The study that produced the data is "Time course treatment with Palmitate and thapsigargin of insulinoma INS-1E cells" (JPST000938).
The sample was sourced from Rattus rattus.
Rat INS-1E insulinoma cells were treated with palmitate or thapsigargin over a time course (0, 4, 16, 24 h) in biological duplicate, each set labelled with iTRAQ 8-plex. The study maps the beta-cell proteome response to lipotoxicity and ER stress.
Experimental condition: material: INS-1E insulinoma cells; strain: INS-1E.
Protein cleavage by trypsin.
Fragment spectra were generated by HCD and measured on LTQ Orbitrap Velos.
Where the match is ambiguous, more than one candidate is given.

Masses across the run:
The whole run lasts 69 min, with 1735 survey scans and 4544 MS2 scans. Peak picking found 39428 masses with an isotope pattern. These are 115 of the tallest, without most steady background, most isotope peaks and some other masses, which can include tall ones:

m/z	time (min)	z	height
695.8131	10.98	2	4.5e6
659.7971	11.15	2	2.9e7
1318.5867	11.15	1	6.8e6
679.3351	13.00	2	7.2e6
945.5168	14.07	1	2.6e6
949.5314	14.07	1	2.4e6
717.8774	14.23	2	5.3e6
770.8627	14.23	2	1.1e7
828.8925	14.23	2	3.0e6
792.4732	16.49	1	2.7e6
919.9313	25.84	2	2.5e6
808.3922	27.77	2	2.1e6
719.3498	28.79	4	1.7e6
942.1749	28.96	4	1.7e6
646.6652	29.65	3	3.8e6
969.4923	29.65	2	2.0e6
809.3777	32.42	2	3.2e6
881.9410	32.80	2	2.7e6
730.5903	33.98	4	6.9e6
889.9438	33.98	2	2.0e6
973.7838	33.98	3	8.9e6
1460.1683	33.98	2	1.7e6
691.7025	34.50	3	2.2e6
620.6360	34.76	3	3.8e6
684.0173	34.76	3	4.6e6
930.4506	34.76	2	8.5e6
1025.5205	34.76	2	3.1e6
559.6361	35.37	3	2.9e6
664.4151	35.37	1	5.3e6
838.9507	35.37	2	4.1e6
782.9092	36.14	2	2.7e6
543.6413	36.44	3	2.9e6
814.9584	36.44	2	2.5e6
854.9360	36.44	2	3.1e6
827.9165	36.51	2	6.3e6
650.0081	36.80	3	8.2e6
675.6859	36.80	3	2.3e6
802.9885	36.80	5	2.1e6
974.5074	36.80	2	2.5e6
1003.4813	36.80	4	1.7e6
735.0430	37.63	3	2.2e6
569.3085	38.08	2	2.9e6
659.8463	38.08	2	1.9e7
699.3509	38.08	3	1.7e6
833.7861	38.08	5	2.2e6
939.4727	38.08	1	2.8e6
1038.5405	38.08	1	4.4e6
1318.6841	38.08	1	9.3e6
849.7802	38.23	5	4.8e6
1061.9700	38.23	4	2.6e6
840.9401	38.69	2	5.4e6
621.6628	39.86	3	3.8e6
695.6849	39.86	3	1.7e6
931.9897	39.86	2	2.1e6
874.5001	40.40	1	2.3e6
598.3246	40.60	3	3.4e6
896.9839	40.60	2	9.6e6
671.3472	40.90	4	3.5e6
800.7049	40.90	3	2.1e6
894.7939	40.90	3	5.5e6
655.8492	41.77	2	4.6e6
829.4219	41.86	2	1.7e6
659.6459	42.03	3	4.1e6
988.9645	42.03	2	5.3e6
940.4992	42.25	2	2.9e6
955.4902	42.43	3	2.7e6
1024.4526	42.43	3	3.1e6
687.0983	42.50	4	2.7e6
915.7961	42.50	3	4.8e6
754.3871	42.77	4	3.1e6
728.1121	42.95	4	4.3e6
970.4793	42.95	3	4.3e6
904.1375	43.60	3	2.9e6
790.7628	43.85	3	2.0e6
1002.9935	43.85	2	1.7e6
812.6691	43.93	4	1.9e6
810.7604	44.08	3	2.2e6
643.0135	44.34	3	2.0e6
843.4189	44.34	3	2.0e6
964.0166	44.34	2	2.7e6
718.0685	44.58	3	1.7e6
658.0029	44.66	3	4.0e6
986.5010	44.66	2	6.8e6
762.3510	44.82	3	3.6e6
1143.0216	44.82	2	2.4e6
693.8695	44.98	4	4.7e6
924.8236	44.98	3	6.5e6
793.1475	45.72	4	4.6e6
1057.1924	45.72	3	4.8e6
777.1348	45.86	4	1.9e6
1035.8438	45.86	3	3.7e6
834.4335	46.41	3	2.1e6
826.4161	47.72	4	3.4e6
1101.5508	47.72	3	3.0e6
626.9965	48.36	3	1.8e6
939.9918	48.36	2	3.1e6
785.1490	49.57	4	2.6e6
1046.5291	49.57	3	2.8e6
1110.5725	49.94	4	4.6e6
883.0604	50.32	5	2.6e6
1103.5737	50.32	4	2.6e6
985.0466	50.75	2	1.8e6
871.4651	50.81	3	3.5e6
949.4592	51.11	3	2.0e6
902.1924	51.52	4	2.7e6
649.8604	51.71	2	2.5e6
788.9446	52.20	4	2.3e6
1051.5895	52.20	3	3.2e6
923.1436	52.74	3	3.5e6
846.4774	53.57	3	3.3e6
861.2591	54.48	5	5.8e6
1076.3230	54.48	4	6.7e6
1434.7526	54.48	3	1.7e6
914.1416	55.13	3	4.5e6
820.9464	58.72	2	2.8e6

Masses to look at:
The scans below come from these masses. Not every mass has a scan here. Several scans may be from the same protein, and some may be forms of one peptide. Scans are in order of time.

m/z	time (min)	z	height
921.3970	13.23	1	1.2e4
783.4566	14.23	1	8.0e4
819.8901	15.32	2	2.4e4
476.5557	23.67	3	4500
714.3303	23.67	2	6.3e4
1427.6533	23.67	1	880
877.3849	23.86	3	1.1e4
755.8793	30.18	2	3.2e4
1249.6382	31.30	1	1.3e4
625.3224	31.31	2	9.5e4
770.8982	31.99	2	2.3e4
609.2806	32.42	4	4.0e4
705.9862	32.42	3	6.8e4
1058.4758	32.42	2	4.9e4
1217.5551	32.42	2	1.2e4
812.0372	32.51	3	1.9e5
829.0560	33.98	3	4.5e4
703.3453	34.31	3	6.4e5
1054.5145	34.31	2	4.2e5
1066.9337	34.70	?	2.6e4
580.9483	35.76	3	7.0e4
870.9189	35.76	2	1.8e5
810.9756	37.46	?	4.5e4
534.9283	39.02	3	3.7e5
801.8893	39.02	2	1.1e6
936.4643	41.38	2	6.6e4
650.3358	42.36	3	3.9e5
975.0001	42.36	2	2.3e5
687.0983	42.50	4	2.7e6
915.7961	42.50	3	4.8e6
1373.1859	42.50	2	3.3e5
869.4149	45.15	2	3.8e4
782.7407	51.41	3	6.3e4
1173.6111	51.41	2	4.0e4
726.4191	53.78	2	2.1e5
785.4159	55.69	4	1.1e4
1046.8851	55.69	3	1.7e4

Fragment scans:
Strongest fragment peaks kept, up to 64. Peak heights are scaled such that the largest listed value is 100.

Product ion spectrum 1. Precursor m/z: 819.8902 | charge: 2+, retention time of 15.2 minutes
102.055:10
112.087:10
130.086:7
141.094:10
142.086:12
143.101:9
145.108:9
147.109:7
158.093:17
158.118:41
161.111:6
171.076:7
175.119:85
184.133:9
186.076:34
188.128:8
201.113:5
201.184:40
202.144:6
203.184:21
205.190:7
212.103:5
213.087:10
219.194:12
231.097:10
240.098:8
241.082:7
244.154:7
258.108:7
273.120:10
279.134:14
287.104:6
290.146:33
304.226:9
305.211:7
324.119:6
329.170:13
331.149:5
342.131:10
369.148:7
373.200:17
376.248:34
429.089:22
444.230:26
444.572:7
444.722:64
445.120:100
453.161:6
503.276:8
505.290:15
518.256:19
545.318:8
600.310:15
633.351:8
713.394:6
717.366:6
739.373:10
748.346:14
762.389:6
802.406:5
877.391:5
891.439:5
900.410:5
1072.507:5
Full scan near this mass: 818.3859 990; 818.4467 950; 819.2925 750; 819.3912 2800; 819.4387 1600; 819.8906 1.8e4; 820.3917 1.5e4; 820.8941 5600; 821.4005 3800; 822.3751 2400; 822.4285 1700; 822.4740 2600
Best hit: [iTRAQ8plex]-AEQEETEVEDR - confident
Protein: Phosphatidylinositol 5-phosphate 4-kinase type-2 beta (Pip4k2b, O88377, Rattus norvegicus)
Fragment matches:
- 175.119: y1
- 290.146: y2
- 518.256: y4
- 748.346: y6
- 877.391: y7
- 376.248: b1
- 505.290: b2
- 633.351: b3
- 762.389: b4
- 891.439: b5
- 158.093: y1-17
- 273.120: y2-17
- 102.055: imm E
- 112.087: imm R-17
- 305.211: intact tag

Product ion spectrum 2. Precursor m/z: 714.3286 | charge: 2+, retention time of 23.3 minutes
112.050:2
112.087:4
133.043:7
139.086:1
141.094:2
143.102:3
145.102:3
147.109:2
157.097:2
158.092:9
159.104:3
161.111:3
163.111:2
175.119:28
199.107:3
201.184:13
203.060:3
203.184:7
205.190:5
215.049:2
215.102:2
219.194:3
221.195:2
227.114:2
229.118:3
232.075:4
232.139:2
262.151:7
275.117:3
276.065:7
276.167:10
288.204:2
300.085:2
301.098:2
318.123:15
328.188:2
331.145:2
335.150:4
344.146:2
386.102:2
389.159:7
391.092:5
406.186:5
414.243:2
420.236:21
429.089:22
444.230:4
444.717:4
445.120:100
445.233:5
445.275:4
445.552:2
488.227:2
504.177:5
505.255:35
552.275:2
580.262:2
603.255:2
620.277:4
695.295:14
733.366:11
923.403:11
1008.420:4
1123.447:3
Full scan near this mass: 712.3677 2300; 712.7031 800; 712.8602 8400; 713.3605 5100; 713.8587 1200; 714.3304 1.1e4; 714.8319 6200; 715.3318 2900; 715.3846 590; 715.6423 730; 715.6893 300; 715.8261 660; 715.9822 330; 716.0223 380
Best hit: [iTRAQ8plex]-DC[Carbamidomethyl]DLDVAC[Carbamidomethyl]R - confident
Protein: Aldehyde dehydrogenase family 3 member A2 (Aldh3a2, P30839, Rattus norvegicus) (or a close relative)
Fragment matches:
- 175.119: y1
- 335.150: y2
- 406.186: y3
- 505.255: y4
- 620.277: y5
- 733.366: y6
- 1008.420: y8
- 420.236: b1
- 580.262: b2
- 695.295: b3
- 923.403: b5
- 158.092: y1-17
- 318.123: y2-17
- 389.159: y3-17
- 488.227: y4-17
- 603.255: y5-17
- 552.275: a2
- 328.188: internal LDV
- 331.145: internal VAC[Carbamidomethyl]
- 344.146: internal DLD
- 504.177: internal C[Carbamidomethyl]DLD
- 112.087: imm R-17
- 133.043: imm C(cam)

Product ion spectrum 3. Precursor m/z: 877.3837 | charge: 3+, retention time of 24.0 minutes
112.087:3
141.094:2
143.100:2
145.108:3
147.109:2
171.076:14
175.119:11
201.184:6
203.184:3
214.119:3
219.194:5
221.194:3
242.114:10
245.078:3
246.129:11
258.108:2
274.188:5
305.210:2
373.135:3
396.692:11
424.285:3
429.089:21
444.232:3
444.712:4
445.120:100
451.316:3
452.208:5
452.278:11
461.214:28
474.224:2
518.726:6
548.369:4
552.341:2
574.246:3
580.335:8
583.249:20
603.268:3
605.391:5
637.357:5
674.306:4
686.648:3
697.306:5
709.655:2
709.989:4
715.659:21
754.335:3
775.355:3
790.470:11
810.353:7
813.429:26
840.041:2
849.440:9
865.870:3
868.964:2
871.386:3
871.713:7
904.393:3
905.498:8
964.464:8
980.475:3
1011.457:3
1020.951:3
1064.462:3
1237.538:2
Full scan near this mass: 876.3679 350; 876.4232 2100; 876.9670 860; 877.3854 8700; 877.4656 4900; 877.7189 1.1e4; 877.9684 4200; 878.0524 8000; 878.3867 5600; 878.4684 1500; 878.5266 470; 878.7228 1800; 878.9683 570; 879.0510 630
Best hit: [Acetyl]-AGAEDSPGRQPELDEDETAEC[Carbamidomethyl]RR - fairly confident
Protein: Ubiquitin conjugating enzyme E2 V1 (Ube2v1l1, A0ABK0LZ33, Rattus norvegicus)
Fragment matches:
- 175.119: y1
- 246.129: y3(2+)
- 396.692: y6(2+)
- 461.214: y7(2+)
- 518.726: y8(2+)
- 583.249: y9(2+)
- 697.306: y11(2+)
- 810.353: y13(2+)
- 171.076: b2
- 242.114: b3
- 1011.457: b10
- 1237.538: b12
- 474.224: y3-17
- 603.268: y4-17
- 674.306: y5-17
- 775.355: y6-17
- 904.393: y7-17
- 452.208: y7-18(2+)
- 574.246: y9-18(2+)
- 865.870: y14-17(2+)
- 1020.951: y17-17(2+)
- 1064.462: y18-17(2+)
- 214.119: a3
- 871.386: precursor-18(3+)
- 871.713: precursor-17(3+)
- 258.108: internal GAE
- 373.135: internal GAED
- 112.087: imm R-17

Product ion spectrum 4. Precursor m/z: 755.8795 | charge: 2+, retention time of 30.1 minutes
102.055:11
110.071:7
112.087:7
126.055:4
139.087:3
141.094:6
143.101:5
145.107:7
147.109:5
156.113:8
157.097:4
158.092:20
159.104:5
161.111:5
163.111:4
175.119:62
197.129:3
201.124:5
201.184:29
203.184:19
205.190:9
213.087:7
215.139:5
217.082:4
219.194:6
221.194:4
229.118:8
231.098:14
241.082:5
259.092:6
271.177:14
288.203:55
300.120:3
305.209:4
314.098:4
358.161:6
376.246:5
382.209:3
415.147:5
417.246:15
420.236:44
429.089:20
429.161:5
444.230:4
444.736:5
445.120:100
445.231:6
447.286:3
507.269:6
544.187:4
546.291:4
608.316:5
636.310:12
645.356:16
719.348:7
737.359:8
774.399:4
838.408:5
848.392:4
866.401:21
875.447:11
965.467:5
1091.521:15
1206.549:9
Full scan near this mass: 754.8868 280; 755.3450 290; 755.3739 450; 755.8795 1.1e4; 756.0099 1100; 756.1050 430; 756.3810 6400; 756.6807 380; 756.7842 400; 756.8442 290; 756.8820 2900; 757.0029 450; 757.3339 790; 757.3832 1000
Best hit: [iTRAQ8plex]-DSETEVEELR - confident
Protein: Oxidation resistance protein 1 (Oxr1, Q4V8B0, Rattus norvegicus)
Fragment matches:
- 175.119: y1
- 288.203: y2
- 417.246: y3
- 546.291: y4
- 645.356: y5
- 774.399: y6
- 875.447: y7
- 1091.521: y9
- 420.236: b1
- 507.269: b2
- 636.310: b3
- 737.359: b4
- 866.401: b5
- 965.467: b6
- 158.092: y1-17
- 271.177: y2-17
- 719.348: b4-18
- 848.392: b5-18
- 608.316: a3
- 838.408: a5
- 201.124: internal EV-28
- 213.087: internal ET-18
- 217.082: internal SE
- 229.118: internal EV
- 231.098: internal ET
- 241.082: internal EE-18
- 259.092: internal EE
- 358.161: internal EVE
- 102.055: imm E
- 112.087: imm R-17
- 305.209: intact tag

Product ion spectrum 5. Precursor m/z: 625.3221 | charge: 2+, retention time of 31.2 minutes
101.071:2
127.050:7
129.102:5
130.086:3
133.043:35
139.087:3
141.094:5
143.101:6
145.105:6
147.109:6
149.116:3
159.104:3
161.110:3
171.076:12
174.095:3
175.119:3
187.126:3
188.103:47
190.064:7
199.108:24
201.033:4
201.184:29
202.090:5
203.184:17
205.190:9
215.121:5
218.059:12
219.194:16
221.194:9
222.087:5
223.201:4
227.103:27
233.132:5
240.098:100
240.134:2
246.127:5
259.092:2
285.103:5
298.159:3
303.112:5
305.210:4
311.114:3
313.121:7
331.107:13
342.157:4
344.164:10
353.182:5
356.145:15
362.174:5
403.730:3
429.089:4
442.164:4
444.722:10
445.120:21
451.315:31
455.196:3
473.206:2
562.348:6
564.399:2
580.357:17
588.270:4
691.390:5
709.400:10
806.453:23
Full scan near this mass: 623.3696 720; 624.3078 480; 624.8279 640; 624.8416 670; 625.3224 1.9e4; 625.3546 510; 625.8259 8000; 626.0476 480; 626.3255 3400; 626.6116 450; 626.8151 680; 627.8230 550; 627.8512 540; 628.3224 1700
Best hit: [Acetyl]-AGC[Carbamidomethyl]IPEEK[iTRAQ8plex] - confident
Protein: Protein phosphatase 1E (Ppm1e, Q80Z30, Rattus norvegicus)
Fragment matches:
- 451.315: y1
- 580.357: y2
- 709.400: y3
- 806.453: y4
- 403.730: y4(2+)
- 171.076: b2
- 331.107: b3
- 562.348: y2-18
- 691.390: y3-18
- 303.112: a3
- 133.043: imm C(cam)
- 305.210: intact tag

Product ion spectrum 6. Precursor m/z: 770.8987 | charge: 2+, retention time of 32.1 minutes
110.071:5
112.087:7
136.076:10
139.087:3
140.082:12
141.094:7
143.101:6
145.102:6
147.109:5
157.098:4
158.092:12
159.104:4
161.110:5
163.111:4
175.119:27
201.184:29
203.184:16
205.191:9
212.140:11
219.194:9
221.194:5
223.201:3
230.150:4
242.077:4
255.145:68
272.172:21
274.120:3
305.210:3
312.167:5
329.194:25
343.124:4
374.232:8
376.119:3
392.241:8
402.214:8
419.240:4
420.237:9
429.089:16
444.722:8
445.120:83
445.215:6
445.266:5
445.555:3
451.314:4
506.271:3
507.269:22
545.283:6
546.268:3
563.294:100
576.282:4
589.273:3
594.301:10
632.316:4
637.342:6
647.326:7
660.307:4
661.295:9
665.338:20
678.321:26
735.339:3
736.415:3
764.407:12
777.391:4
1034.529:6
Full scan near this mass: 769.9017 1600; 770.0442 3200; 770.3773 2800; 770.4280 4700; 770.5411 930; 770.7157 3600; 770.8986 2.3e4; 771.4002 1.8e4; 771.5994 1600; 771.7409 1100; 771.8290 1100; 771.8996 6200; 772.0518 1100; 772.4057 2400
Best hit: [iTRAQ8plex]-SDSAVVDGSFPR - confident
Protein: NHL repeat containing 2 (Nhlrc2, A0ABK0M4I3, Rattus norvegicus)
Fragment matches:
- 175.119: y1
- 272.172: y2
- 419.240: y3
- 506.271: y4
- 563.294: y5
- 678.321: y6
- 777.391: y7
- 1034.529: y10
- 392.241: b1
- 507.269: b2
- 594.301: b3
- 665.338: b4
- 764.407: b5
- 158.092: y1-17
- 255.145: y2-17
- 402.214: y3-17
- 545.283: y5-18
- 546.268: y5-17
- 660.307: y6-18
- 661.295: y6-17
- 647.326: b4-18
- 637.342: a4
- 736.415: a5
- 112.087: imm R-17
- 305.210: intact tag

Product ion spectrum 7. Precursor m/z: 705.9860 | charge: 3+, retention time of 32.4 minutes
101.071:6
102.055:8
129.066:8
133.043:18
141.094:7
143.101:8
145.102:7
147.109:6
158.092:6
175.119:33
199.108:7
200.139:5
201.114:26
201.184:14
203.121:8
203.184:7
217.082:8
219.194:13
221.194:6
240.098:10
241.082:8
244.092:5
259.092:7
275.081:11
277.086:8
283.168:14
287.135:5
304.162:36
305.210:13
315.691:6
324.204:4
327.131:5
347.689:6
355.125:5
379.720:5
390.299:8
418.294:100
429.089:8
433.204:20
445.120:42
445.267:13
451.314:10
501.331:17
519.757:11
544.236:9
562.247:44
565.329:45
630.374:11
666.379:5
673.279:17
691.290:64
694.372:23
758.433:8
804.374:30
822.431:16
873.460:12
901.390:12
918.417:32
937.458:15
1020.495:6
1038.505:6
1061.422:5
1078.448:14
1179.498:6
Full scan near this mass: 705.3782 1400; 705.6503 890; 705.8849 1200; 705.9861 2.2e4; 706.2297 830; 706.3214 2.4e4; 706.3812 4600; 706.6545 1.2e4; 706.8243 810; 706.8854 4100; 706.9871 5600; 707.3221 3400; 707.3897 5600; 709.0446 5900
Best hit: [iTRAQ8plex]-LM[Oxidation]EQDTC[Carbamidomethyl]NLEEEER - confident
Protein: Structural maintenance of chromosomes protein 5 (Smc5, A0ABK0LTW9, Rattus norvegicus)
Fragment matches:
- 175.119: y1
- 304.162: y2
- 433.204: y3
- 562.247: y4
- 691.290: y5
- 804.374: y6
- 918.417: y7
- 1078.448: y8
- 1179.498: y9
- 418.294: b1
- 565.329: b2
- 694.372: b3
- 822.431: b4
- 937.458: b5
- 1038.505: b6
- 158.092: y1-17
- 287.135: y2-17
- 544.236: y4-18
- 673.279: y5-18
- 901.390: y7-17
- 1061.422: y8-17
- 501.331: b2-64
- 630.374: b3-64
- 758.433: b4-64
- 873.460: b5-64
- 1020.495: b6-18
- 390.299: a1
- 666.379: a3
- 217.082: internal DT
- 241.082: internal EE-18
- 244.092: internal QD
- 259.092: internal EE
- 275.081: internal C[Carbamidomethyl]N
- 277.086: internal M[Oxidation]E
- 101.071: imm Q
- 102.055: imm E
- 133.043: imm C(cam)
- 305.210: intact tag

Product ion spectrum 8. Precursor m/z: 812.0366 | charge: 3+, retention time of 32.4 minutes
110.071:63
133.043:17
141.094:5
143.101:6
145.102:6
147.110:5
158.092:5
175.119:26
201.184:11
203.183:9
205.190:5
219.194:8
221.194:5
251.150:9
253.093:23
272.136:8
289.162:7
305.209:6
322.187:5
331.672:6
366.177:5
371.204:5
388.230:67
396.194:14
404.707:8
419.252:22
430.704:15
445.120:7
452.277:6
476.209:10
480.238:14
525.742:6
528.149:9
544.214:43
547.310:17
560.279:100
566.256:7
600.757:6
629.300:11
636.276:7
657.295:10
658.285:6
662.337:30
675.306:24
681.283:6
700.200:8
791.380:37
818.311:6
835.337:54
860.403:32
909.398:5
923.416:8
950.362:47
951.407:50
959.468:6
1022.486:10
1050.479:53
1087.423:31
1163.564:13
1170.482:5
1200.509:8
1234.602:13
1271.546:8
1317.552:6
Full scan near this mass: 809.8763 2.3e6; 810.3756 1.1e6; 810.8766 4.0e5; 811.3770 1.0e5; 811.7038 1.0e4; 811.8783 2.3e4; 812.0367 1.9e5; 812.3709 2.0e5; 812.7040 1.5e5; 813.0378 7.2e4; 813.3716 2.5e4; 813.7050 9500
Best hit: [iTRAQ8plex]-NQDEC[Carbamidomethyl]VIALHDC[Carbamidomethyl]N[Deamidated]GDVNR - confident
Protein: Ubiquitin associated protein 2-like (Ubap2l, A0A8I5ZUK2, Rattus norvegicus)
Fragment matches:
- 175.119: y1
- 289.162: y2
- 388.230: y3
- 560.279: y5
- 675.306: y6
- 835.337: y7
- 950.362: y8
- 1087.423: y9
- 544.214: y9(2+)
- 1200.509: y10
- 600.757: y10(2+)
- 1271.546: y11
- 636.276: y11(2+)
- 419.252: b1
- 547.310: b2
- 662.337: b3
- 791.380: b4
- 951.407: b5
- 1050.479: b6
- 1163.564: b7
- 1234.602: b8
- 158.092: y1-17
- 272.136: y2-17
- 371.204: y3-17
- 657.295: y6-18
- 658.285: y6-17
- 818.311: y7-17
- 923.416: a5
- 1022.486: a6
- 251.150: internal LH
- 253.093: internal HD
- 322.187: internal ALH
- 366.177: internal LHD
- 528.149: internal HDC[Carbamidomethyl]N[Deamidated]
- 110.071: imm H
- 133.043: imm C(cam)
- 305.209: intact tag

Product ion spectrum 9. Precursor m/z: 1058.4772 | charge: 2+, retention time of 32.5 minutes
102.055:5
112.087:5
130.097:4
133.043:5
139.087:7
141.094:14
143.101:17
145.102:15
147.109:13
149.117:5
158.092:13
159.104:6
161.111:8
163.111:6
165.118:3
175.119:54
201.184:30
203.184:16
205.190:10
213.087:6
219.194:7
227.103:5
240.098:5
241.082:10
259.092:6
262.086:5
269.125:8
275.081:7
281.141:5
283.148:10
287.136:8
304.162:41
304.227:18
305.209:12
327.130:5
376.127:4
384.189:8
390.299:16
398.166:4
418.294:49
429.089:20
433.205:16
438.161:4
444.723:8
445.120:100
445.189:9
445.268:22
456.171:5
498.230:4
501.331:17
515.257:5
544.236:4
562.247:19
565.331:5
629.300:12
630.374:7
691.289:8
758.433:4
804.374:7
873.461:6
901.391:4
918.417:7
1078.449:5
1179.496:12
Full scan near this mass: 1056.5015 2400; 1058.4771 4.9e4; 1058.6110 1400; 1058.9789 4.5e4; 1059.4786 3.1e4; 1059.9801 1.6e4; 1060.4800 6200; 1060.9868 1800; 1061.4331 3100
Same neutral mass as scan 7, at another charge and at about the same time. Shared peaks include scan 7's y2, y3, y4, y5, y6, y7, y8 and y9.
Best hit: [iTRAQ8plex]-LM[Oxidation]EQDTC[Carbamidomethyl]NLEEEER - confident
Protein: Structural maintenance of chromosomes protein 5 (Smc5, A0ABK0LTW9, Rattus norvegicus)
Fragment matches:
- 175.119: y1
- 304.162: y2
- 433.205: y3
- 562.247: y4
- 691.289: y5
- 804.374: y6
- 918.417: y7
- 1078.449: y8
- 1179.496: y9
- 418.294: b1
- 565.331: b2
- 158.092: y1-17
- 287.136: y2-17
- 544.236: y4-18
- 901.391: y7-17
- 501.331: b2-64
- 630.374: b3-64
- 758.433: b4-64
- 873.461: b5-64
- 390.299: a1
- 376.127: internal TC[Carbamidomethyl]N
- 102.055: imm E
- 112.087: imm R-17
- 133.043: imm C(cam)
- 305.209: intact tag

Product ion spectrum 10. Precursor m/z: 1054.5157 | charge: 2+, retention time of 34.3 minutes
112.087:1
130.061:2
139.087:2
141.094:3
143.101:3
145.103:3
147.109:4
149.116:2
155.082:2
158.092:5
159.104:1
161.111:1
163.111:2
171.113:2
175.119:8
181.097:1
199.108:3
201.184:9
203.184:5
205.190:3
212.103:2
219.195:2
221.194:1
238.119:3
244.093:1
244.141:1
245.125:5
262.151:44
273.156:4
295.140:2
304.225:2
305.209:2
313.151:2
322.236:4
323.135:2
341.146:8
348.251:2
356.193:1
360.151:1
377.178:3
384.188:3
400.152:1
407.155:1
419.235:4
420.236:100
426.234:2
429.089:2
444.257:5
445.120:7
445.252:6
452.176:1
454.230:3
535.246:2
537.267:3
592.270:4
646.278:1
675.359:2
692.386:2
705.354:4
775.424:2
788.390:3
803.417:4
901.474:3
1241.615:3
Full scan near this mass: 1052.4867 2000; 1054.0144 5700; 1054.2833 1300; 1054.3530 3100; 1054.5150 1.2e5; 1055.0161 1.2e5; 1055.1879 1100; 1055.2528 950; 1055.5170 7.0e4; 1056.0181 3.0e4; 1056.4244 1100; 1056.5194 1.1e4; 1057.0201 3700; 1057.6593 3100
Best hit: [iTRAQ8plex]-DPTGQPGGELM[Oxidation]LGGTDSR - confident
Protein: Cathepsin D (Ctsd, P24268, Rattus norvegicus)
Fragment matches:
- 175.119: y1
- 262.151: y2
- 377.178: y3
- 535.246: y5
- 592.270: y6
- 705.354: y7
- 420.236: b1
- 675.359: b4
- 803.417: b5
- 158.092: y1-17
- 244.141: y2-18
- 245.125: y2-17
- 360.151: y3-17
- 788.390: y8-64
- 901.474: y9-64
- 1241.615: y13-64
- 775.424: a5
- 155.082: internal PG
- 171.113: internal LG
- 181.097: internal PT-18
- 199.108: internal PT
- 212.103: internal PGG
- 244.093: internal GGE
- 341.146: internal PGGE
- 384.188: internal PTGQ
- 454.230: internal PGGEL
- 112.087: imm R-17
- 305.209: intact tag

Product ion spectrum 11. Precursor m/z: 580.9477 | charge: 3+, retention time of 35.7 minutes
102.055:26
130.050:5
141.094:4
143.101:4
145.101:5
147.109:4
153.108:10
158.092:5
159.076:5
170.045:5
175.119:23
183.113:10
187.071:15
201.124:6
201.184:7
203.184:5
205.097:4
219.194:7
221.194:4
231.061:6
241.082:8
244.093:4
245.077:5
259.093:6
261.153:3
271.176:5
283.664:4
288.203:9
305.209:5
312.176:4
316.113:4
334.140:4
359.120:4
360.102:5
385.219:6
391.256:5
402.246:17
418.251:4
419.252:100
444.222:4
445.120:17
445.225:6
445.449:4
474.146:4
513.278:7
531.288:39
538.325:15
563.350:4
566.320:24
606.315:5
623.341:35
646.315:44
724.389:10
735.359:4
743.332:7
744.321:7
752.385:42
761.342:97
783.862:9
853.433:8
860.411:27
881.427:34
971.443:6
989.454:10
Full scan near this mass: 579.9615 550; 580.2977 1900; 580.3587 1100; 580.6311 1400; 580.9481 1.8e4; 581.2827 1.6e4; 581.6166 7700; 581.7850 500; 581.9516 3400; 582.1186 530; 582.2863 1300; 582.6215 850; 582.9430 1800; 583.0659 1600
Best hit: [iTRAQ8plex]-NFGEEVDDENLR - confident
Protein: a variant or close relative of Polyadenylate-binding protein 1 (Pabpc1, Q9EPH8, Rattus norvegicus)
Fragment matches:
- 175.119: y1
- 288.203: y2
- 402.246: y3
- 531.288: y4
- 646.315: y5
- 761.342: y6
- 860.411: y7
- 989.454: y8
- 419.252: b1
- 566.320: b2
- 623.341: b3
- 752.385: b4
- 881.427: b5
- 158.092: y1-17
- 271.176: y2-17
- 385.219: y3-17
- 513.278: y4-18
- 743.332: y6-18
- 744.321: y6-17
- 971.443: y8-18
- 606.315: b3-17
- 735.359: b4-17
- 391.256: a1
- 538.325: a2
- 724.389: a4
- 853.433: a5
- 159.076: internal GE-28
- 187.071: internal GE
- 205.097: internal FG
- 231.061: internal DD
- 241.082: internal EE-18
- 244.093: internal EN
- 245.077: internal DE
- 259.093: internal EE
- 316.113: internal GEE
- 334.140: internal FGE
- 359.120: internal DEN
- 360.102: internal DDE
- 474.146: internal DDEN
- 102.055: imm E
- 305.209: intact tag

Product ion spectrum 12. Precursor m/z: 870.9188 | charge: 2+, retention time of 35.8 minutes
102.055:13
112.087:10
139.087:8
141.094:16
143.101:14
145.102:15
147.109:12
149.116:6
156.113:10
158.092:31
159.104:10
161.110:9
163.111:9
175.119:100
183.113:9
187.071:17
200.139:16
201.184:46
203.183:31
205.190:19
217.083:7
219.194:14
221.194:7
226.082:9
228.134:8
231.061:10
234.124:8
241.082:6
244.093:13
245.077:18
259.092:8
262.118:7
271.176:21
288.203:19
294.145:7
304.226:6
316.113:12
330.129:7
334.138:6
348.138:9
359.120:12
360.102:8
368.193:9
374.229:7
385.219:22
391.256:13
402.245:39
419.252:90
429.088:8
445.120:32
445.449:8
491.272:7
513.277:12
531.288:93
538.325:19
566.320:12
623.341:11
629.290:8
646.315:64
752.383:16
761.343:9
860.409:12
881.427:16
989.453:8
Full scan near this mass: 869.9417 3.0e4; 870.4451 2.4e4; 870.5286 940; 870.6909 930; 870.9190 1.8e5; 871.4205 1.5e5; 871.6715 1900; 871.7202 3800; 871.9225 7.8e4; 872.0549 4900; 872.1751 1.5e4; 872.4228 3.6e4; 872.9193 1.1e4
Same neutral mass as scan 11, at another charge and at about the same time. Shared peaks include scan 11's y1, y2, y3, y4, y5, y6, y7 and y8.
Best hit: [iTRAQ8plex]-NFGEEVDDENLR - confident
Protein: a variant or close relative of Polyadenylate-binding protein 1 (Pabpc1, Q9EPH8, Rattus norvegicus)
Fragment matches:
- 175.119: y1
- 288.203: y2
- 402.245: y3
- 531.288: y4
- 646.315: y5
- 761.343: y6
- 860.409: y7
- 989.453: y8
- 419.252: b1
- 566.320: b2
- 623.341: b3
- 752.383: b4
- 881.427: b5
- 158.092: y1-17
- 271.176: y2-17
- 385.219: y3-17
- 513.277: y4-18
- 629.290: y5-17
- 391.256: a1
- 538.325: a2
- 187.071: internal GE
- 200.139: internal NL-28
- 217.083: internal DE-28
- 226.082: internal EN-18
- 228.134: internal NL
- 231.061: internal DD
- 241.082: internal EE-18
- 244.093: internal EN
- 245.077: internal DE
- 259.092: internal EE
- 316.113: internal GEE
- 330.129: internal VDD
- 334.138: internal FGE
- 359.120: internal DEN
- 360.102: internal DDE
- 102.055: imm E
- 112.087: imm R-17

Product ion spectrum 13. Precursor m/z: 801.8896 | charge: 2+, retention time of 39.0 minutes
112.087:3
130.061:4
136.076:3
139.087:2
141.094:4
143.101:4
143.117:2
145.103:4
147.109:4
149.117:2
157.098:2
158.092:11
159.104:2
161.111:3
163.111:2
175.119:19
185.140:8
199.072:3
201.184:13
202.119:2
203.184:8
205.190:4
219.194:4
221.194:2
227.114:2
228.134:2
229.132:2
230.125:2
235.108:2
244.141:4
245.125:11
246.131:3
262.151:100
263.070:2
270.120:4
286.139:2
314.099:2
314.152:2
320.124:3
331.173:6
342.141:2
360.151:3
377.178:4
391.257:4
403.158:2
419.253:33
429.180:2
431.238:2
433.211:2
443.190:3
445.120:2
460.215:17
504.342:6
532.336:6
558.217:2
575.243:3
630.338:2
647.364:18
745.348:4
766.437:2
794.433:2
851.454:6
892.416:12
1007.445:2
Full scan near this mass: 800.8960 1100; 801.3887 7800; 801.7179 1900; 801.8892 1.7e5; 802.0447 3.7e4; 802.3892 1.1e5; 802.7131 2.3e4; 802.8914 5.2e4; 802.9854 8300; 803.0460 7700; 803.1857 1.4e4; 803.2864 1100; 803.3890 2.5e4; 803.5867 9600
Best hit: [iTRAQ8plex]-NLDFGIDM[Oxidation]DSR - confident
Protein: ATP-binding cassette sub-family F member 1 (Abcf1, Q6MG08, Rattus norvegicus)
Fragment matches:
- 175.119: y1
- 262.151: y2
- 377.178: y3
- 320.124: y5(2+)
- 419.253: b1
- 532.336: b2
- 647.364: b3
- 794.433: b4
- 851.454: b5
- 158.092: y1-17
- 244.141: y2-18
- 245.125: y2-17
- 360.151: y3-17
- 460.215: y4-64
- 575.243: y5-64
- 745.348: y7-64
- 892.416: y8-64
- 1007.445: y9-64
- 630.338: b3-17
- 391.257: a1
- 504.342: a2
- 766.437: a4
- 263.070: internal DM[Oxidation]
- 286.139: internal GID
- 433.211: internal LDFG
- 112.087: imm R-17
- 246.131: y2-17 iso1

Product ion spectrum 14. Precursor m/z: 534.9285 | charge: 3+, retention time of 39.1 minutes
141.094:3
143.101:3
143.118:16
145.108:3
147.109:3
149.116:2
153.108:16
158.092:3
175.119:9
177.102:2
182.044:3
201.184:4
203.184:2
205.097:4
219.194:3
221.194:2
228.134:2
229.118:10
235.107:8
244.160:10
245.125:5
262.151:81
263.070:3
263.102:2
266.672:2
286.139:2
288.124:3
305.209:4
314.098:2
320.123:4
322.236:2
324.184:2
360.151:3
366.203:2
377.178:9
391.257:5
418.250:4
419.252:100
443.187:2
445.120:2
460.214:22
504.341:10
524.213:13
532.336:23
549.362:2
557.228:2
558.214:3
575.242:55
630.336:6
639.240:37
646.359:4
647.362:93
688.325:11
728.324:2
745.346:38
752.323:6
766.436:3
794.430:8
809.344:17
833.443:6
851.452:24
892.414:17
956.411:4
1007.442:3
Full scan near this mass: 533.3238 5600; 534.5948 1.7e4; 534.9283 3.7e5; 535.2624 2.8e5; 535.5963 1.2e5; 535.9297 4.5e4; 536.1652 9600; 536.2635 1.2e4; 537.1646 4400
The same neutral mass as scan 13, in a different charge state and at about the same time. Shared peaks include scan 13's b2, b3, b4, b5, y1, y2, y3 and y5(2+).
Best hit: [iTRAQ8plex]-NLDFGIDM[Oxidation]DSR - confident
Protein: ATP-binding cassette sub-family F member 1 (Abcf1, Q6MG08, Rattus norvegicus)
Fragment matches:
- 175.119: y1
- 262.151: y2
- 377.178: y3
- 524.213: y4
- 639.240: y5
- 320.123: y5(2+)
- 752.323: y6
- 809.344: y7
- 956.411: y8
- 419.252: b1
- 532.336: b2
- 647.362: b3
- 794.430: b4
- 851.452: b5
- 158.092: y1-17
- 245.125: y2-17
- 360.151: y3-17
- 460.214: y4-64
- 575.242: y5-64
- 288.124: y5-64(2+)
- 688.325: y6-64
- 745.346: y7-64
- 892.414: y8-64
- 1007.442: y9-64
- 630.336: b3-17
- 833.443: b5-18
- 391.257: a1
- 504.341: a2
- 766.436: a4
- 177.102: internal FG-28
- 205.097: internal FG
- 229.118: internal LD
- 235.107: internal DF-28
- 263.070: internal DM[Oxidation]
- 263.102: internal DF
- 286.139: internal GID
- 305.209: intact tag

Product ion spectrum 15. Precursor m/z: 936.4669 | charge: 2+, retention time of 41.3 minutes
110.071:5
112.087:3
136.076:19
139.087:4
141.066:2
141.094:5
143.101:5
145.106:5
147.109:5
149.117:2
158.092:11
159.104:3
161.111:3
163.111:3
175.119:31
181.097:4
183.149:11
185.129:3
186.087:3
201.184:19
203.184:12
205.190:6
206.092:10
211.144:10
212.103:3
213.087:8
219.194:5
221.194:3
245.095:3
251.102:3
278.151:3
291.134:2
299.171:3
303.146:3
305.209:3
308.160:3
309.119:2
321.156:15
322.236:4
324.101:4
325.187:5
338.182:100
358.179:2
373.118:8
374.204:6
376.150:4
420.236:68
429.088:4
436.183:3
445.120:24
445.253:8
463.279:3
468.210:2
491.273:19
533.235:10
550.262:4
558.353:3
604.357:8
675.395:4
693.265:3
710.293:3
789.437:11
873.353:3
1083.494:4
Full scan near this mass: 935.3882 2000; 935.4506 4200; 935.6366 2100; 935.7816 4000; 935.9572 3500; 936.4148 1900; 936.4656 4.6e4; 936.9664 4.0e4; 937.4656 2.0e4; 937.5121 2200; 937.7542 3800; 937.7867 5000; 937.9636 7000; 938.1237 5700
Best hit: [iTRAQ8plex]-N[Deamidated]ALANPLYC[Carbamidomethyl]PDYR - confident
Protein: Cytochrome b-c1 complex subunit 2, mitochondrial (Uqcrc2, P32551, Rattus norvegicus)
Fragment matches:
- 175.119: y1
- 338.182: y2
- 550.262: y4
- 710.293: y5
- 873.353: y6
- 1083.494: y8
- 420.236: b1
- 491.273: b2
- 604.357: b3
- 675.395: b4
- 789.437: b5
- 158.092: y1-17
- 321.156: y2-17
- 436.183: y3-17
- 533.235: y4-17
- 693.265: y5-17
- 463.279: a2
- 183.149: internal PL-28
- 185.129: internal AL
- 186.087: internal AN
- 211.144: internal PL
- 212.103: internal NP
- 213.087: internal PD
- 299.171: internal LAN
- 324.101: internal YC[Carbamidomethyl]
- 325.187: internal NPL
- 373.118: internal C[Carbamidomethyl]PD
- 374.204: internal PLY
- 376.150: internal PDY
- 112.087: imm R-17
- 136.076: imm Y
- 305.209: intact tag

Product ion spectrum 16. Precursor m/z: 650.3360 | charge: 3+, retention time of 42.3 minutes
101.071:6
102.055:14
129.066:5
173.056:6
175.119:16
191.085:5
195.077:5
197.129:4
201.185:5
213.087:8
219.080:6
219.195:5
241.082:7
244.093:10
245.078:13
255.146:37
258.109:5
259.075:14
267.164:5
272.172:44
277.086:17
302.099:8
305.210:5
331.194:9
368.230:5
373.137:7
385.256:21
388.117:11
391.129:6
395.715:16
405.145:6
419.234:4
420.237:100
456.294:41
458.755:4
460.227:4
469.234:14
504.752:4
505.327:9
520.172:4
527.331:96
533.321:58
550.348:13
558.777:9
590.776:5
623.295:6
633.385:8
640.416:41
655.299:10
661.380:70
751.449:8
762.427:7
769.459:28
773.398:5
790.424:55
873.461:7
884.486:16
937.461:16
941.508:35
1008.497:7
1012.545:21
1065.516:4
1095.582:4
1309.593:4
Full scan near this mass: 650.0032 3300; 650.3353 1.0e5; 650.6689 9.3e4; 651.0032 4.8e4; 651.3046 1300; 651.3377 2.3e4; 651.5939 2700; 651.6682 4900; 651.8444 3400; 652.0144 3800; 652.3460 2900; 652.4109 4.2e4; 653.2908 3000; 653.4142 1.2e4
Best hit: [iTRAQ8plex]-DLQEM[Oxidation]AGDEIAALPR - confident
Protein: 28S ribosomal protein S14, mitochondrial (Mrps14, A0A8I6AAC9, Rattus norvegicus)
Fragment matches:
- 175.119: y1
- 272.172: y2
- 385.256: y3
- 456.294: y4
- 527.331: y5
- 640.416: y6
- 769.459: y7
- 884.486: y8
- 941.508: y9
- 1012.545: y10
- 420.237: b1
- 533.321: b2
- 661.380: b3
- 790.424: b4
- 937.461: b5
- 1008.497: b6
- 1065.516: b7
- 1309.593: b9
- 255.146: y2-17
- 368.230: y3-17
- 751.449: y7-18
- 1095.582: y11-64
- 773.398: b4-17
- 873.461: b5-64
- 505.327: a2
- 633.385: a3
- 762.427: a4
- 129.066: internal AG
- 173.056: internal GD
- 191.085: internal M[Oxidation]A-28
- 219.080: internal M[Oxidation]A
- 244.093: internal AGD
- 245.078: internal DE
- 258.109: internal QE
- 259.075: internal EM[Oxidation]-18
- 277.086: internal EM[Oxidation]
- 302.099: internal GDE
- 373.137: internal AGDE
- 391.129: internal M[Oxidation]AGD
- 405.145: internal QEM[Oxidation]
- 101.071: imm Q
- 102.055: imm E
- 305.210: intact tag

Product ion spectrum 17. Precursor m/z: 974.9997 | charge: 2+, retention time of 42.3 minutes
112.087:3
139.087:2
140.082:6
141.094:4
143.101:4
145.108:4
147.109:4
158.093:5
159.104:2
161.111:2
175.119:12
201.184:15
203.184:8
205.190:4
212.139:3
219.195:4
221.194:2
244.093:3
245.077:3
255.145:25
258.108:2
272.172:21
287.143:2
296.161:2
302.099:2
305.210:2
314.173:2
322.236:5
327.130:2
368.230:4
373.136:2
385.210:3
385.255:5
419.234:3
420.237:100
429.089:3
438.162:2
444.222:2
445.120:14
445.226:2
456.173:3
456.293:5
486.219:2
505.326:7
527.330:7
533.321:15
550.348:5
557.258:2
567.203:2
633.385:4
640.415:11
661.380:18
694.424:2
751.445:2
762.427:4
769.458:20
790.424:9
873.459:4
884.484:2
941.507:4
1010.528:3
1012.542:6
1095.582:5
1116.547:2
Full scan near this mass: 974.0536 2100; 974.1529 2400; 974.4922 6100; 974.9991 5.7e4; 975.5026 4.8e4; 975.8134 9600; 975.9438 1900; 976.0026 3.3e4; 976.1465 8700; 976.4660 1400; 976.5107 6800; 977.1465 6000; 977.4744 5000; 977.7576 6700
Same neutral mass as scan 16, in a different charge state and at about the same time. The peaks in common include that scan's y3, y4, y5, y6, y7, y8, y9 and y10.
Best hit: [iTRAQ8plex]-DLQEM[Oxidation]AGDEIAALPR - confident
Protein: 28S ribosomal protein S14, mitochondrial (Mrps14, A0A8I6AAC9, Rattus norvegicus)
Fragment matches:
- 175.119: y1
- 272.172: y2
- 385.255: y3
- 456.293: y4
- 527.330: y5
- 640.415: y6
- 769.458: y7
- 884.484: y8
- 941.507: y9
- 1012.542: y10
- 420.237: b1
- 533.321: b2
- 661.380: b3
- 790.424: b4
- 158.093: y1-17
- 255.145: y2-17
- 368.230: y3-17
- 751.445: y7-18
- 1095.582: y11-64
- 873.459: b5-64
- 1116.547: b8-64
- 505.326: a2
- 633.385: a3
- 762.427: a4
- 244.093: internal AGD
- 245.077: internal DE
- 258.108: internal QE
- 296.161: internal EIA-18
- 302.099: internal GDE
- 314.173: internal EIA
- 373.136: internal AGDE
- 385.210: internal EIAA
- 112.087: imm R-17
- 305.210: intact tag

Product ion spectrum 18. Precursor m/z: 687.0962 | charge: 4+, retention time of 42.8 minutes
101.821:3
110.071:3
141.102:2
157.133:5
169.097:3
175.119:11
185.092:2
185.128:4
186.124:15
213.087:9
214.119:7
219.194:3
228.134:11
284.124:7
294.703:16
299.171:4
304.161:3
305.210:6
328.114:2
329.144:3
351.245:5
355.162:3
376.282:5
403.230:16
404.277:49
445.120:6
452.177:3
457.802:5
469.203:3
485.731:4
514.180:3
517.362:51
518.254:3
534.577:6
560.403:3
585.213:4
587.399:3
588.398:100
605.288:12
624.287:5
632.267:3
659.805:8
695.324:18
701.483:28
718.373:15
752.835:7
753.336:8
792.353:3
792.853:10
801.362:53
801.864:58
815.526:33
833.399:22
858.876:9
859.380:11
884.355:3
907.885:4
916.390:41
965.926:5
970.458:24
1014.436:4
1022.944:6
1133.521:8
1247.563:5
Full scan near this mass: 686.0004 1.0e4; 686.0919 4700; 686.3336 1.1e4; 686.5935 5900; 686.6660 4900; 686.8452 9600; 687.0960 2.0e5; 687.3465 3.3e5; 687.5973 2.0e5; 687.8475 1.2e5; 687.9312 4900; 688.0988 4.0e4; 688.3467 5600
Best hit: [iTRAQ8plex]-VIAINVDDPDAANYHDISDVER - confident
Protein: inorganic diphosphatase (Ppa1, Q499R7, Rattus norvegicus)
Fragment matches:
- 175.119: y1
- 304.161: y2
- 403.230: y3
- 518.254: y4
- 605.288: y5
- 718.373: y6
- 833.399: y7
- 970.458: y8
- 485.731: y8(2+)
- 1133.521: y9
- 1247.563: y10
- 624.287: y10(2+)
- 659.805: y11(2+)
- 695.324: y12(2+)
- 752.835: y13(2+)
- 801.362: y14(2+)
- 534.577: y14(3+)
- 858.876: y15(2+)
- 916.390: y16(2+)
- 965.926: y17(2+)
- 1022.944: y18(2+)
- 404.277: b1
- 517.362: b2
- 588.398: b3
- 701.483: b4
- 815.526: b5
- 792.353: y14-18(2+)
- 792.853: y14-17(2+)
- 1014.436: y18-17(2+)
- 376.282: a1
- 560.403: a3
- 157.133: internal IA-28
- 185.092: internal DP-28
- 185.128: internal IA
- 186.124: internal NV-28
- 213.087: internal DP
- 214.119: internal NV
- 228.134: internal IN
- 284.124: internal PDA
- 299.171: internal AIN
- 328.114: internal DDP
- 329.144: internal NVD
- 355.162: internal PDAA
- 469.203: internal PDAAN
- 632.267: internal PDAANY
- 110.071: imm H
- 305.210: intact tag
- 753.336: y13(2+) iso1
- 801.864: y14(2+) iso1
- 859.380: y15(2+) iso1

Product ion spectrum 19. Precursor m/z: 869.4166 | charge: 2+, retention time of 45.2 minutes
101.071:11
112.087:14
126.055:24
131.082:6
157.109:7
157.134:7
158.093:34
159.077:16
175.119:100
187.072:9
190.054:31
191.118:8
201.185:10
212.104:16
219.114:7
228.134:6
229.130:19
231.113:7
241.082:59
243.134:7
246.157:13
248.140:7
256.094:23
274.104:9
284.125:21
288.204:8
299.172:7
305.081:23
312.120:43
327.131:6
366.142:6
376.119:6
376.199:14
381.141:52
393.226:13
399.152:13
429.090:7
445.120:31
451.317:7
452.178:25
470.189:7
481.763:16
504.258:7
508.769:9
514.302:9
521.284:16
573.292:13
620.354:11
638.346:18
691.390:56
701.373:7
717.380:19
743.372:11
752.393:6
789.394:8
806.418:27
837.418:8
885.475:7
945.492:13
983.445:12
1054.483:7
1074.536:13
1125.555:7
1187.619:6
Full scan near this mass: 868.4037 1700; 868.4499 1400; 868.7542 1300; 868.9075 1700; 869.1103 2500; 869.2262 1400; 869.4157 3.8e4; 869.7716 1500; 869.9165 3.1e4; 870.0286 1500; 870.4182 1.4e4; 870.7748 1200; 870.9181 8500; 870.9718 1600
Best hit: [Acetyl]-M[Oxidation]DASALERDAVQFAR - confident
Protein: Calpain-7 (Capn7, Q499T5, Rattus norvegicus)
Fragment matches:
- 175.119: y1
- 246.157: y2
- 393.226: y3
- 521.284: y4
- 620.354: y5
- 691.390: y6
- 806.418: y7
- 481.763: y8(2+)
- 638.346: y11(2+)
- 717.380: y13(2+)
- 190.054: b1
- 305.081: b2
- 376.119: b3
- 157.109: y1-18
- 158.093: y1-17
- 229.130: y2-17
- 376.199: y3-17
- 504.258: y4-17
- 789.394: y7-17
- 945.492: y8-17
- 1074.536: y9-17
- 1187.619: y10-17
- 241.082: b2-64
- 312.120: b3-64
- 399.152: b4-64
- 470.189: b5-64
- 983.445: b9-64
- 1054.483: b10-64
- 837.418: precursor-64(2+)
- 131.082: internal AS-28
- 159.077: internal AS
- 187.072: internal DA
- 191.118: internal FA-28
- 219.114: internal FA
- 228.134: internal VQ
- 243.134: internal LE
- 256.094: internal DAS-18
- 274.104: internal DAS
- 299.172: internal AVQ
- 101.071: imm Q
- 112.087: imm R-17

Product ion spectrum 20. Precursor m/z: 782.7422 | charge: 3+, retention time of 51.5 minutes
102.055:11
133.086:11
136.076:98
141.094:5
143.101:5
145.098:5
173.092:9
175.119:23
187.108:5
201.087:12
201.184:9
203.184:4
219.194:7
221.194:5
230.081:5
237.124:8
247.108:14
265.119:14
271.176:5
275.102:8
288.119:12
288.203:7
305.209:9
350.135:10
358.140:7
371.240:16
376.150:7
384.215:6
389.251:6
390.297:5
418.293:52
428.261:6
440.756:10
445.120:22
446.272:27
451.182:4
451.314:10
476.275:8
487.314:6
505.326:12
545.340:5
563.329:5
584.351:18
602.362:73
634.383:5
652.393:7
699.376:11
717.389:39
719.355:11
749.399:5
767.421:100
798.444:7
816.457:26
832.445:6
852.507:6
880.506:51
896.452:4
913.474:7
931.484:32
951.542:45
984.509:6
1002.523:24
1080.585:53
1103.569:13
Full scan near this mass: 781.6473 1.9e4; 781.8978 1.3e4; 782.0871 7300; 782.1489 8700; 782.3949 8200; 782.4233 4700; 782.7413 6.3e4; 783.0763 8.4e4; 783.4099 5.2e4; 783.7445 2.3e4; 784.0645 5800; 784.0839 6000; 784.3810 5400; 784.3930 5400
Best hit: [iTRAQ8plex]-ISFDLAEYTADVDGVGTLR - confident
Protein: GDP-mannose 4,6 dehydratase (Gmds, F7FFK9, Rattus norvegicus)
Fragment matches:
- 175.119: y1
- 288.203: y2
- 389.251: y3
- 446.272: y4
- 545.340: y5
- 602.362: y6
- 717.389: y7
- 816.457: y8
- 931.484: y9
- 1002.523: y10
- 1103.569: y11
- 418.293: b1
- 505.326: b2
- 652.393: b3
- 767.421: b4
- 880.506: b5
- 951.542: b6
- 1080.585: b7
- 271.176: y2-17
- 371.240: y3-18
- 428.261: y4-18
- 584.351: y6-18
- 699.376: y7-18
- 798.444: y8-18
- 913.474: y9-18
- 984.509: y10-18
- 487.314: b2-18
- 634.383: b3-18
- 852.507: a5
- 145.098: internal TA-28
- 173.092: internal TA
- 201.087: internal AE
- 237.124: internal YT-28
- 247.108: internal YT-18
- 265.119: internal YT
- 288.119: internal TAD
- 350.135: internal SFD
- 451.182: internal YTAD
- 102.055: imm E
- 136.076: imm Y
- 305.209: intact tag

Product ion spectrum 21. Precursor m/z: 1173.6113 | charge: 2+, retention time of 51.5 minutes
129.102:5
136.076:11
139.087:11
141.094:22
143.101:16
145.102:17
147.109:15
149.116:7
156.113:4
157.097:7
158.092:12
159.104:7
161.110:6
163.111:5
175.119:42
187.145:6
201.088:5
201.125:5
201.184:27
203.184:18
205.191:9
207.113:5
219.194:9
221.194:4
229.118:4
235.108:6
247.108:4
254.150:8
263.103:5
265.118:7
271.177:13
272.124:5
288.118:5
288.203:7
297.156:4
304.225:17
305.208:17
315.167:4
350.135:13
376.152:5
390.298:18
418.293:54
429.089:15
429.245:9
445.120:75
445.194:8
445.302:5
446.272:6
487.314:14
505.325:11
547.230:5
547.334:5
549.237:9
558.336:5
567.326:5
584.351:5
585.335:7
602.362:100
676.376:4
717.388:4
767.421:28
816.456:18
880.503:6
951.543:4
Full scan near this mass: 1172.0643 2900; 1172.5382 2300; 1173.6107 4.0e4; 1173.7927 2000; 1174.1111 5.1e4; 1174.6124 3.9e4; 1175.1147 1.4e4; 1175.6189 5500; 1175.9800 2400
Same neutral mass as scan 20, at another charge and at about the same time. The peaks in common include scan 20's b5, b6, y1, y2, y4, y6, y7 and y8.
Best hit: [iTRAQ8plex]-ISFDLAEYTADVDGVGTLR - confident
Protein: GDP-mannose 4,6 dehydratase (Gmds, F7FFK9, Rattus norvegicus)
Fragment matches:
- 175.119: y1
- 288.203: y2
- 446.272: y4
- 602.362: y6
- 717.388: y7
- 816.456: y8
- 418.293: b1
- 505.325: b2
- 767.421: b4
- 880.503: b5
- 951.543: b6
- 158.092: y1-17
- 271.177: y2-17
- 429.245: y4-17
- 584.351: y6-18
- 585.335: y6-17
- 487.314: b2-18
- 390.298: a1
- 129.102: internal GV-28
- 157.097: internal GV
- 201.088: internal AE
- 201.125: internal DL-28
- 207.113: internal SF-28
- 229.118: internal DL
- 235.108: internal SF
- 247.108: internal YT-18
- 263.103: internal FD
- 265.118: internal YT
- 272.124: internal VDG
- 288.118: internal TAD
- 315.167: internal GVGT
- 350.135: internal SFD
- 136.076: imm Y
- 305.208: intact tag

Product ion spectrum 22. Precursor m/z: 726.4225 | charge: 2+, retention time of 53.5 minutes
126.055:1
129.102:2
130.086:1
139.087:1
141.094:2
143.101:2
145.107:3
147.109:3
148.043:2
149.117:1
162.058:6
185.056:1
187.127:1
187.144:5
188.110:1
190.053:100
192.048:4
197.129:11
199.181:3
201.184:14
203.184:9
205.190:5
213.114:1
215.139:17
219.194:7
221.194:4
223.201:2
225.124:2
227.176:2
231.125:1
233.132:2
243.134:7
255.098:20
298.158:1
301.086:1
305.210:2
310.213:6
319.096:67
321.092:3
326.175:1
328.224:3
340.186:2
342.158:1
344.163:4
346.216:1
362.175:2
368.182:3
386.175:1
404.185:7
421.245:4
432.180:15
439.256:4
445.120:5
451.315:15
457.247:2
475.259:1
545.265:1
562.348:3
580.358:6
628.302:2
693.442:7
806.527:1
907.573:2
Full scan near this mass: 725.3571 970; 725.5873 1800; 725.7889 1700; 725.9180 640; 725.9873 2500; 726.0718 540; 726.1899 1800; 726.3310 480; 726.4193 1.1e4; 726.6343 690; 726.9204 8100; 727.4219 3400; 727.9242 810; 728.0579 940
Best hit: [Acetyl]-M[Oxidation]ELITILEK[iTRAQ8plex] - confident
Protein: Importin subunit beta-1 (Kpnb1, P52296, Rattus norvegicus)
Fragment matches:
- 451.315: y1
- 580.358: y2
- 693.442: y3
- 806.527: y4
- 907.573: y5
- 190.053: b1
- 319.096: b2
- 432.180: b3
- 545.265: b4
- 562.348: y2-18
- 255.098: b2-64
- 301.086: b2-18
- 368.182: b3-64
- 628.302: b5-18
- 162.058: a1
- 404.185: a3
- 187.144: internal IT-28
- 197.129: internal IT-18
- 199.181: internal LI-28
- 215.139: internal IT
- 225.124: internal EL-18
- 227.176: internal LI
- 243.134: internal EL
- 310.213: internal LIT-18
- 328.224: internal LIT
- 305.210: intact tag

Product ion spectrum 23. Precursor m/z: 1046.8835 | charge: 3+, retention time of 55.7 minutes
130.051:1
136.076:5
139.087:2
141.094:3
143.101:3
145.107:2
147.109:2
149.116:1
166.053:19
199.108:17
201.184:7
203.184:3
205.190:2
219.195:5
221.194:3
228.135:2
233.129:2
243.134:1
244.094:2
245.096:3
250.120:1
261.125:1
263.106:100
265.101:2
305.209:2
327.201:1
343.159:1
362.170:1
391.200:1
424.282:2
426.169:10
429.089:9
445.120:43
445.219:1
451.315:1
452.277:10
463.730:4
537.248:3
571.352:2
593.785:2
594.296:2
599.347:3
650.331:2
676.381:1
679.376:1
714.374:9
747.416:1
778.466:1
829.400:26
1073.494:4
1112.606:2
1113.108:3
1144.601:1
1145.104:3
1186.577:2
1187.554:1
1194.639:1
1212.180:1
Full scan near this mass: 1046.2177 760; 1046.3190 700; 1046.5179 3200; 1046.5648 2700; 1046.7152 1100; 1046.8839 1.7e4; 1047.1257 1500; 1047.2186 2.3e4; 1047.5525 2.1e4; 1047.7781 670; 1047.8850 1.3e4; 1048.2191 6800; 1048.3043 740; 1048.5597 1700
Best hit: [iTRAQ8plex]-FFDDPM[Oxidation]LLELAK[iTRAQ8plex]QDVVLNYPM[Oxidation] - confident
Protein: 116 kDa U5 small nuclear ribonucleoprotein component (Eftud2, F1LM66, Rattus norvegicus)
Fragment matches:
- 166.053: y1
- 263.106: y2
- 426.169: y3
- 452.277: b1
- 599.347: b2
- 714.374: b3
- 829.400: b4
- 1073.494: b6
- 1186.577: b7
- 1144.601: b14(2+)
- 199.108: y2-64
- 245.096: y2-18
- 362.170: y3-64
- 424.282: a1
- 571.352: a2
- 228.135: internal LN
- 233.129: internal M[Oxidation]L-28
- 243.134: internal LE
- 244.094: internal QD
- 261.125: internal M[Oxidation]L
- 327.201: internal VLN
- 343.159: internal QDV
- 391.200: internal LNY
- 136.076: imm Y
- 305.209: intact tag
- 1145.104: b14(2+) iso1

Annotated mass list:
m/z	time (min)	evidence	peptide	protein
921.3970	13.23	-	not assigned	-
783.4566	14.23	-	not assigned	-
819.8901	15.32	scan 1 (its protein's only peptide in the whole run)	[iTRAQ8plex]-AEQEETEVEDR	Pip4k2b (rests on one peptide)
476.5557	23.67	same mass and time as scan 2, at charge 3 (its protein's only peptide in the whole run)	[iTRAQ8plex]-DC[Carbamidomethyl]DLDVAC[Carbamidomethyl]R	Aldh3a2 (or a close relative) (rests on one peptide)
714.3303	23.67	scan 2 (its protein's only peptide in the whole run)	[iTRAQ8plex]-DC[Carbamidomethyl]DLDVAC[Carbamidomethyl]R	Aldh3a2 (or a close relative) (rests on one peptide)
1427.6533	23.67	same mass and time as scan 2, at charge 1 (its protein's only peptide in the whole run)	[iTRAQ8plex]-DC[Carbamidomethyl]DLDVAC[Carbamidomethyl]R	Aldh3a2 (or a close relative) (rests on one peptide)
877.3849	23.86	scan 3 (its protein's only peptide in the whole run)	[Acetyl]-AGAEDSPGRQPELDEDETAEC[Carbamidomethyl]RR	Ube2v1l1 (rests on one peptide)
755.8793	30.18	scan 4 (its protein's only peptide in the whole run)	[iTRAQ8plex]-DSETEVEELR	Oxr1 (rests on one peptide)
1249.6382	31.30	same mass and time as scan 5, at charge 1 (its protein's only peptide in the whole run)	[Acetyl]-AGC[Carbamidomethyl]IPEEK[iTRAQ8plex]	Ppm1e (rests on one peptide)
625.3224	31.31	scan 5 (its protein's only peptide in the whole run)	[Acetyl]-AGC[Carbamidomethyl]IPEEK[iTRAQ8plex]	Ppm1e (rests on one peptide)
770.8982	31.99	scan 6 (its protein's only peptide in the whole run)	[iTRAQ8plex]-SDSAVVDGSFPR	Nhlrc2 (rests on one peptide)
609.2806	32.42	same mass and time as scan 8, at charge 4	[iTRAQ8plex]-NQDEC[Carbamidomethyl]VIALHDC[Carbamidomethyl]N[Deamidated]GDVNR	Ubap2l
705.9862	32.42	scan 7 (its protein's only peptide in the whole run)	[iTRAQ8plex]-LM[Oxidation]EQDTC[Carbamidomethyl]NLEEEER	Smc5 (rests on one peptide)
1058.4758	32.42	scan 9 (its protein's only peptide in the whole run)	[iTRAQ8plex]-LM[Oxidation]EQDTC[Carbamidomethyl]NLEEEER	Smc5 (rests on one peptide)
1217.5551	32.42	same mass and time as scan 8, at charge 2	[iTRAQ8plex]-NQDEC[Carbamidomethyl]VIALHDC[Carbamidomethyl]N[Deamidated]GDVNR	Ubap2l
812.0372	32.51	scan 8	[iTRAQ8plex]-NQDEC[Carbamidomethyl]VIALHDC[Carbamidomethyl]N[Deamidated]GDVNR	Ubap2l
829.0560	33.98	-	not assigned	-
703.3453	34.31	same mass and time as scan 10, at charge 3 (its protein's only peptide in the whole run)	[iTRAQ8plex]-DPTGQPGGELM[Oxidation]LGGTDSR	Ctsd (rests on one peptide)
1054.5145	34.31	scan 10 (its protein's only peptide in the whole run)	[iTRAQ8plex]-DPTGQPGGELM[Oxidation]LGGTDSR	Ctsd (rests on one peptide)
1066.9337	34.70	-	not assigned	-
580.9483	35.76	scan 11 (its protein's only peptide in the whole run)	[iTRAQ8plex]-NFGEEVDDENLR	a variant or close relative of Pabpc1 (rests on one peptide)
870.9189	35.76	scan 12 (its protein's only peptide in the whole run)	[iTRAQ8plex]-NFGEEVDDENLR	a variant or close relative of Pabpc1 (rests on one peptide)
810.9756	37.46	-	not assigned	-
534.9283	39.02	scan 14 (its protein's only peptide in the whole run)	[iTRAQ8plex]-NLDFGIDM[Oxidation]DSR	Abcf1 (rests on one peptide)
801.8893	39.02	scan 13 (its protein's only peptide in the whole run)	[iTRAQ8plex]-NLDFGIDM[Oxidation]DSR	Abcf1 (rests on one peptide)
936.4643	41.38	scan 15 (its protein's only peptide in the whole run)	[iTRAQ8plex]-N[Deamidated]ALANPLYC[Carbamidomethyl]PDYR	Uqcrc2 (rests on one peptide)
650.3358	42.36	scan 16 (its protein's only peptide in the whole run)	[iTRAQ8plex]-DLQEM[Oxidation]AGDEIAALPR	Mrps14 (rests on one peptide)
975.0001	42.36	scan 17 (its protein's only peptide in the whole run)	[iTRAQ8plex]-DLQEM[Oxidation]AGDEIAALPR	Mrps14 (rests on one peptide)
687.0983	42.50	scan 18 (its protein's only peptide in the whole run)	[iTRAQ8plex]-VIAINVDDPDAANYHDISDVER	Ppa1 (rests on one peptide)
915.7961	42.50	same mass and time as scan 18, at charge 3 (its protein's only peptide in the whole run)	[iTRAQ8plex]-VIAINVDDPDAANYHDISDVER	Ppa1 (rests on one peptide)
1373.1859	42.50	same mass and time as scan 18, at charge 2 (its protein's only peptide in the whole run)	[iTRAQ8plex]-VIAINVDDPDAANYHDISDVER	Ppa1 (rests on one peptide)
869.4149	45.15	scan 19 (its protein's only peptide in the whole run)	[Acetyl]-M[Oxidation]DASALERDAVQFAR	Capn7 (rests on one peptide)
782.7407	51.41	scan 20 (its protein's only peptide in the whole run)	[iTRAQ8plex]-ISFDLAEYTADVDGVGTLR	Gmds (rests on one peptide)
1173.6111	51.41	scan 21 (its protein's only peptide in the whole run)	[iTRAQ8plex]-ISFDLAEYTADVDGVGTLR	Gmds (rests on one peptide)
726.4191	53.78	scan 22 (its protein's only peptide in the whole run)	[Acetyl]-M[Oxidation]ELITILEK[iTRAQ8plex]	Kpnb1 (rests on one peptide)
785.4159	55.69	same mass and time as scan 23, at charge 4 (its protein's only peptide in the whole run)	[iTRAQ8plex]-FFDDPM[Oxidation]LLELAK[iTRAQ8plex]QDVVLNYPM[Oxidation]	Eftud2 (rests on one peptide)
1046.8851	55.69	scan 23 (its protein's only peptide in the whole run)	[iTRAQ8plex]-FFDDPM[Oxidation]LLELAK[iTRAQ8plex]QDVVLNYPM[Oxidation]	Eftud2 (rests on one peptide)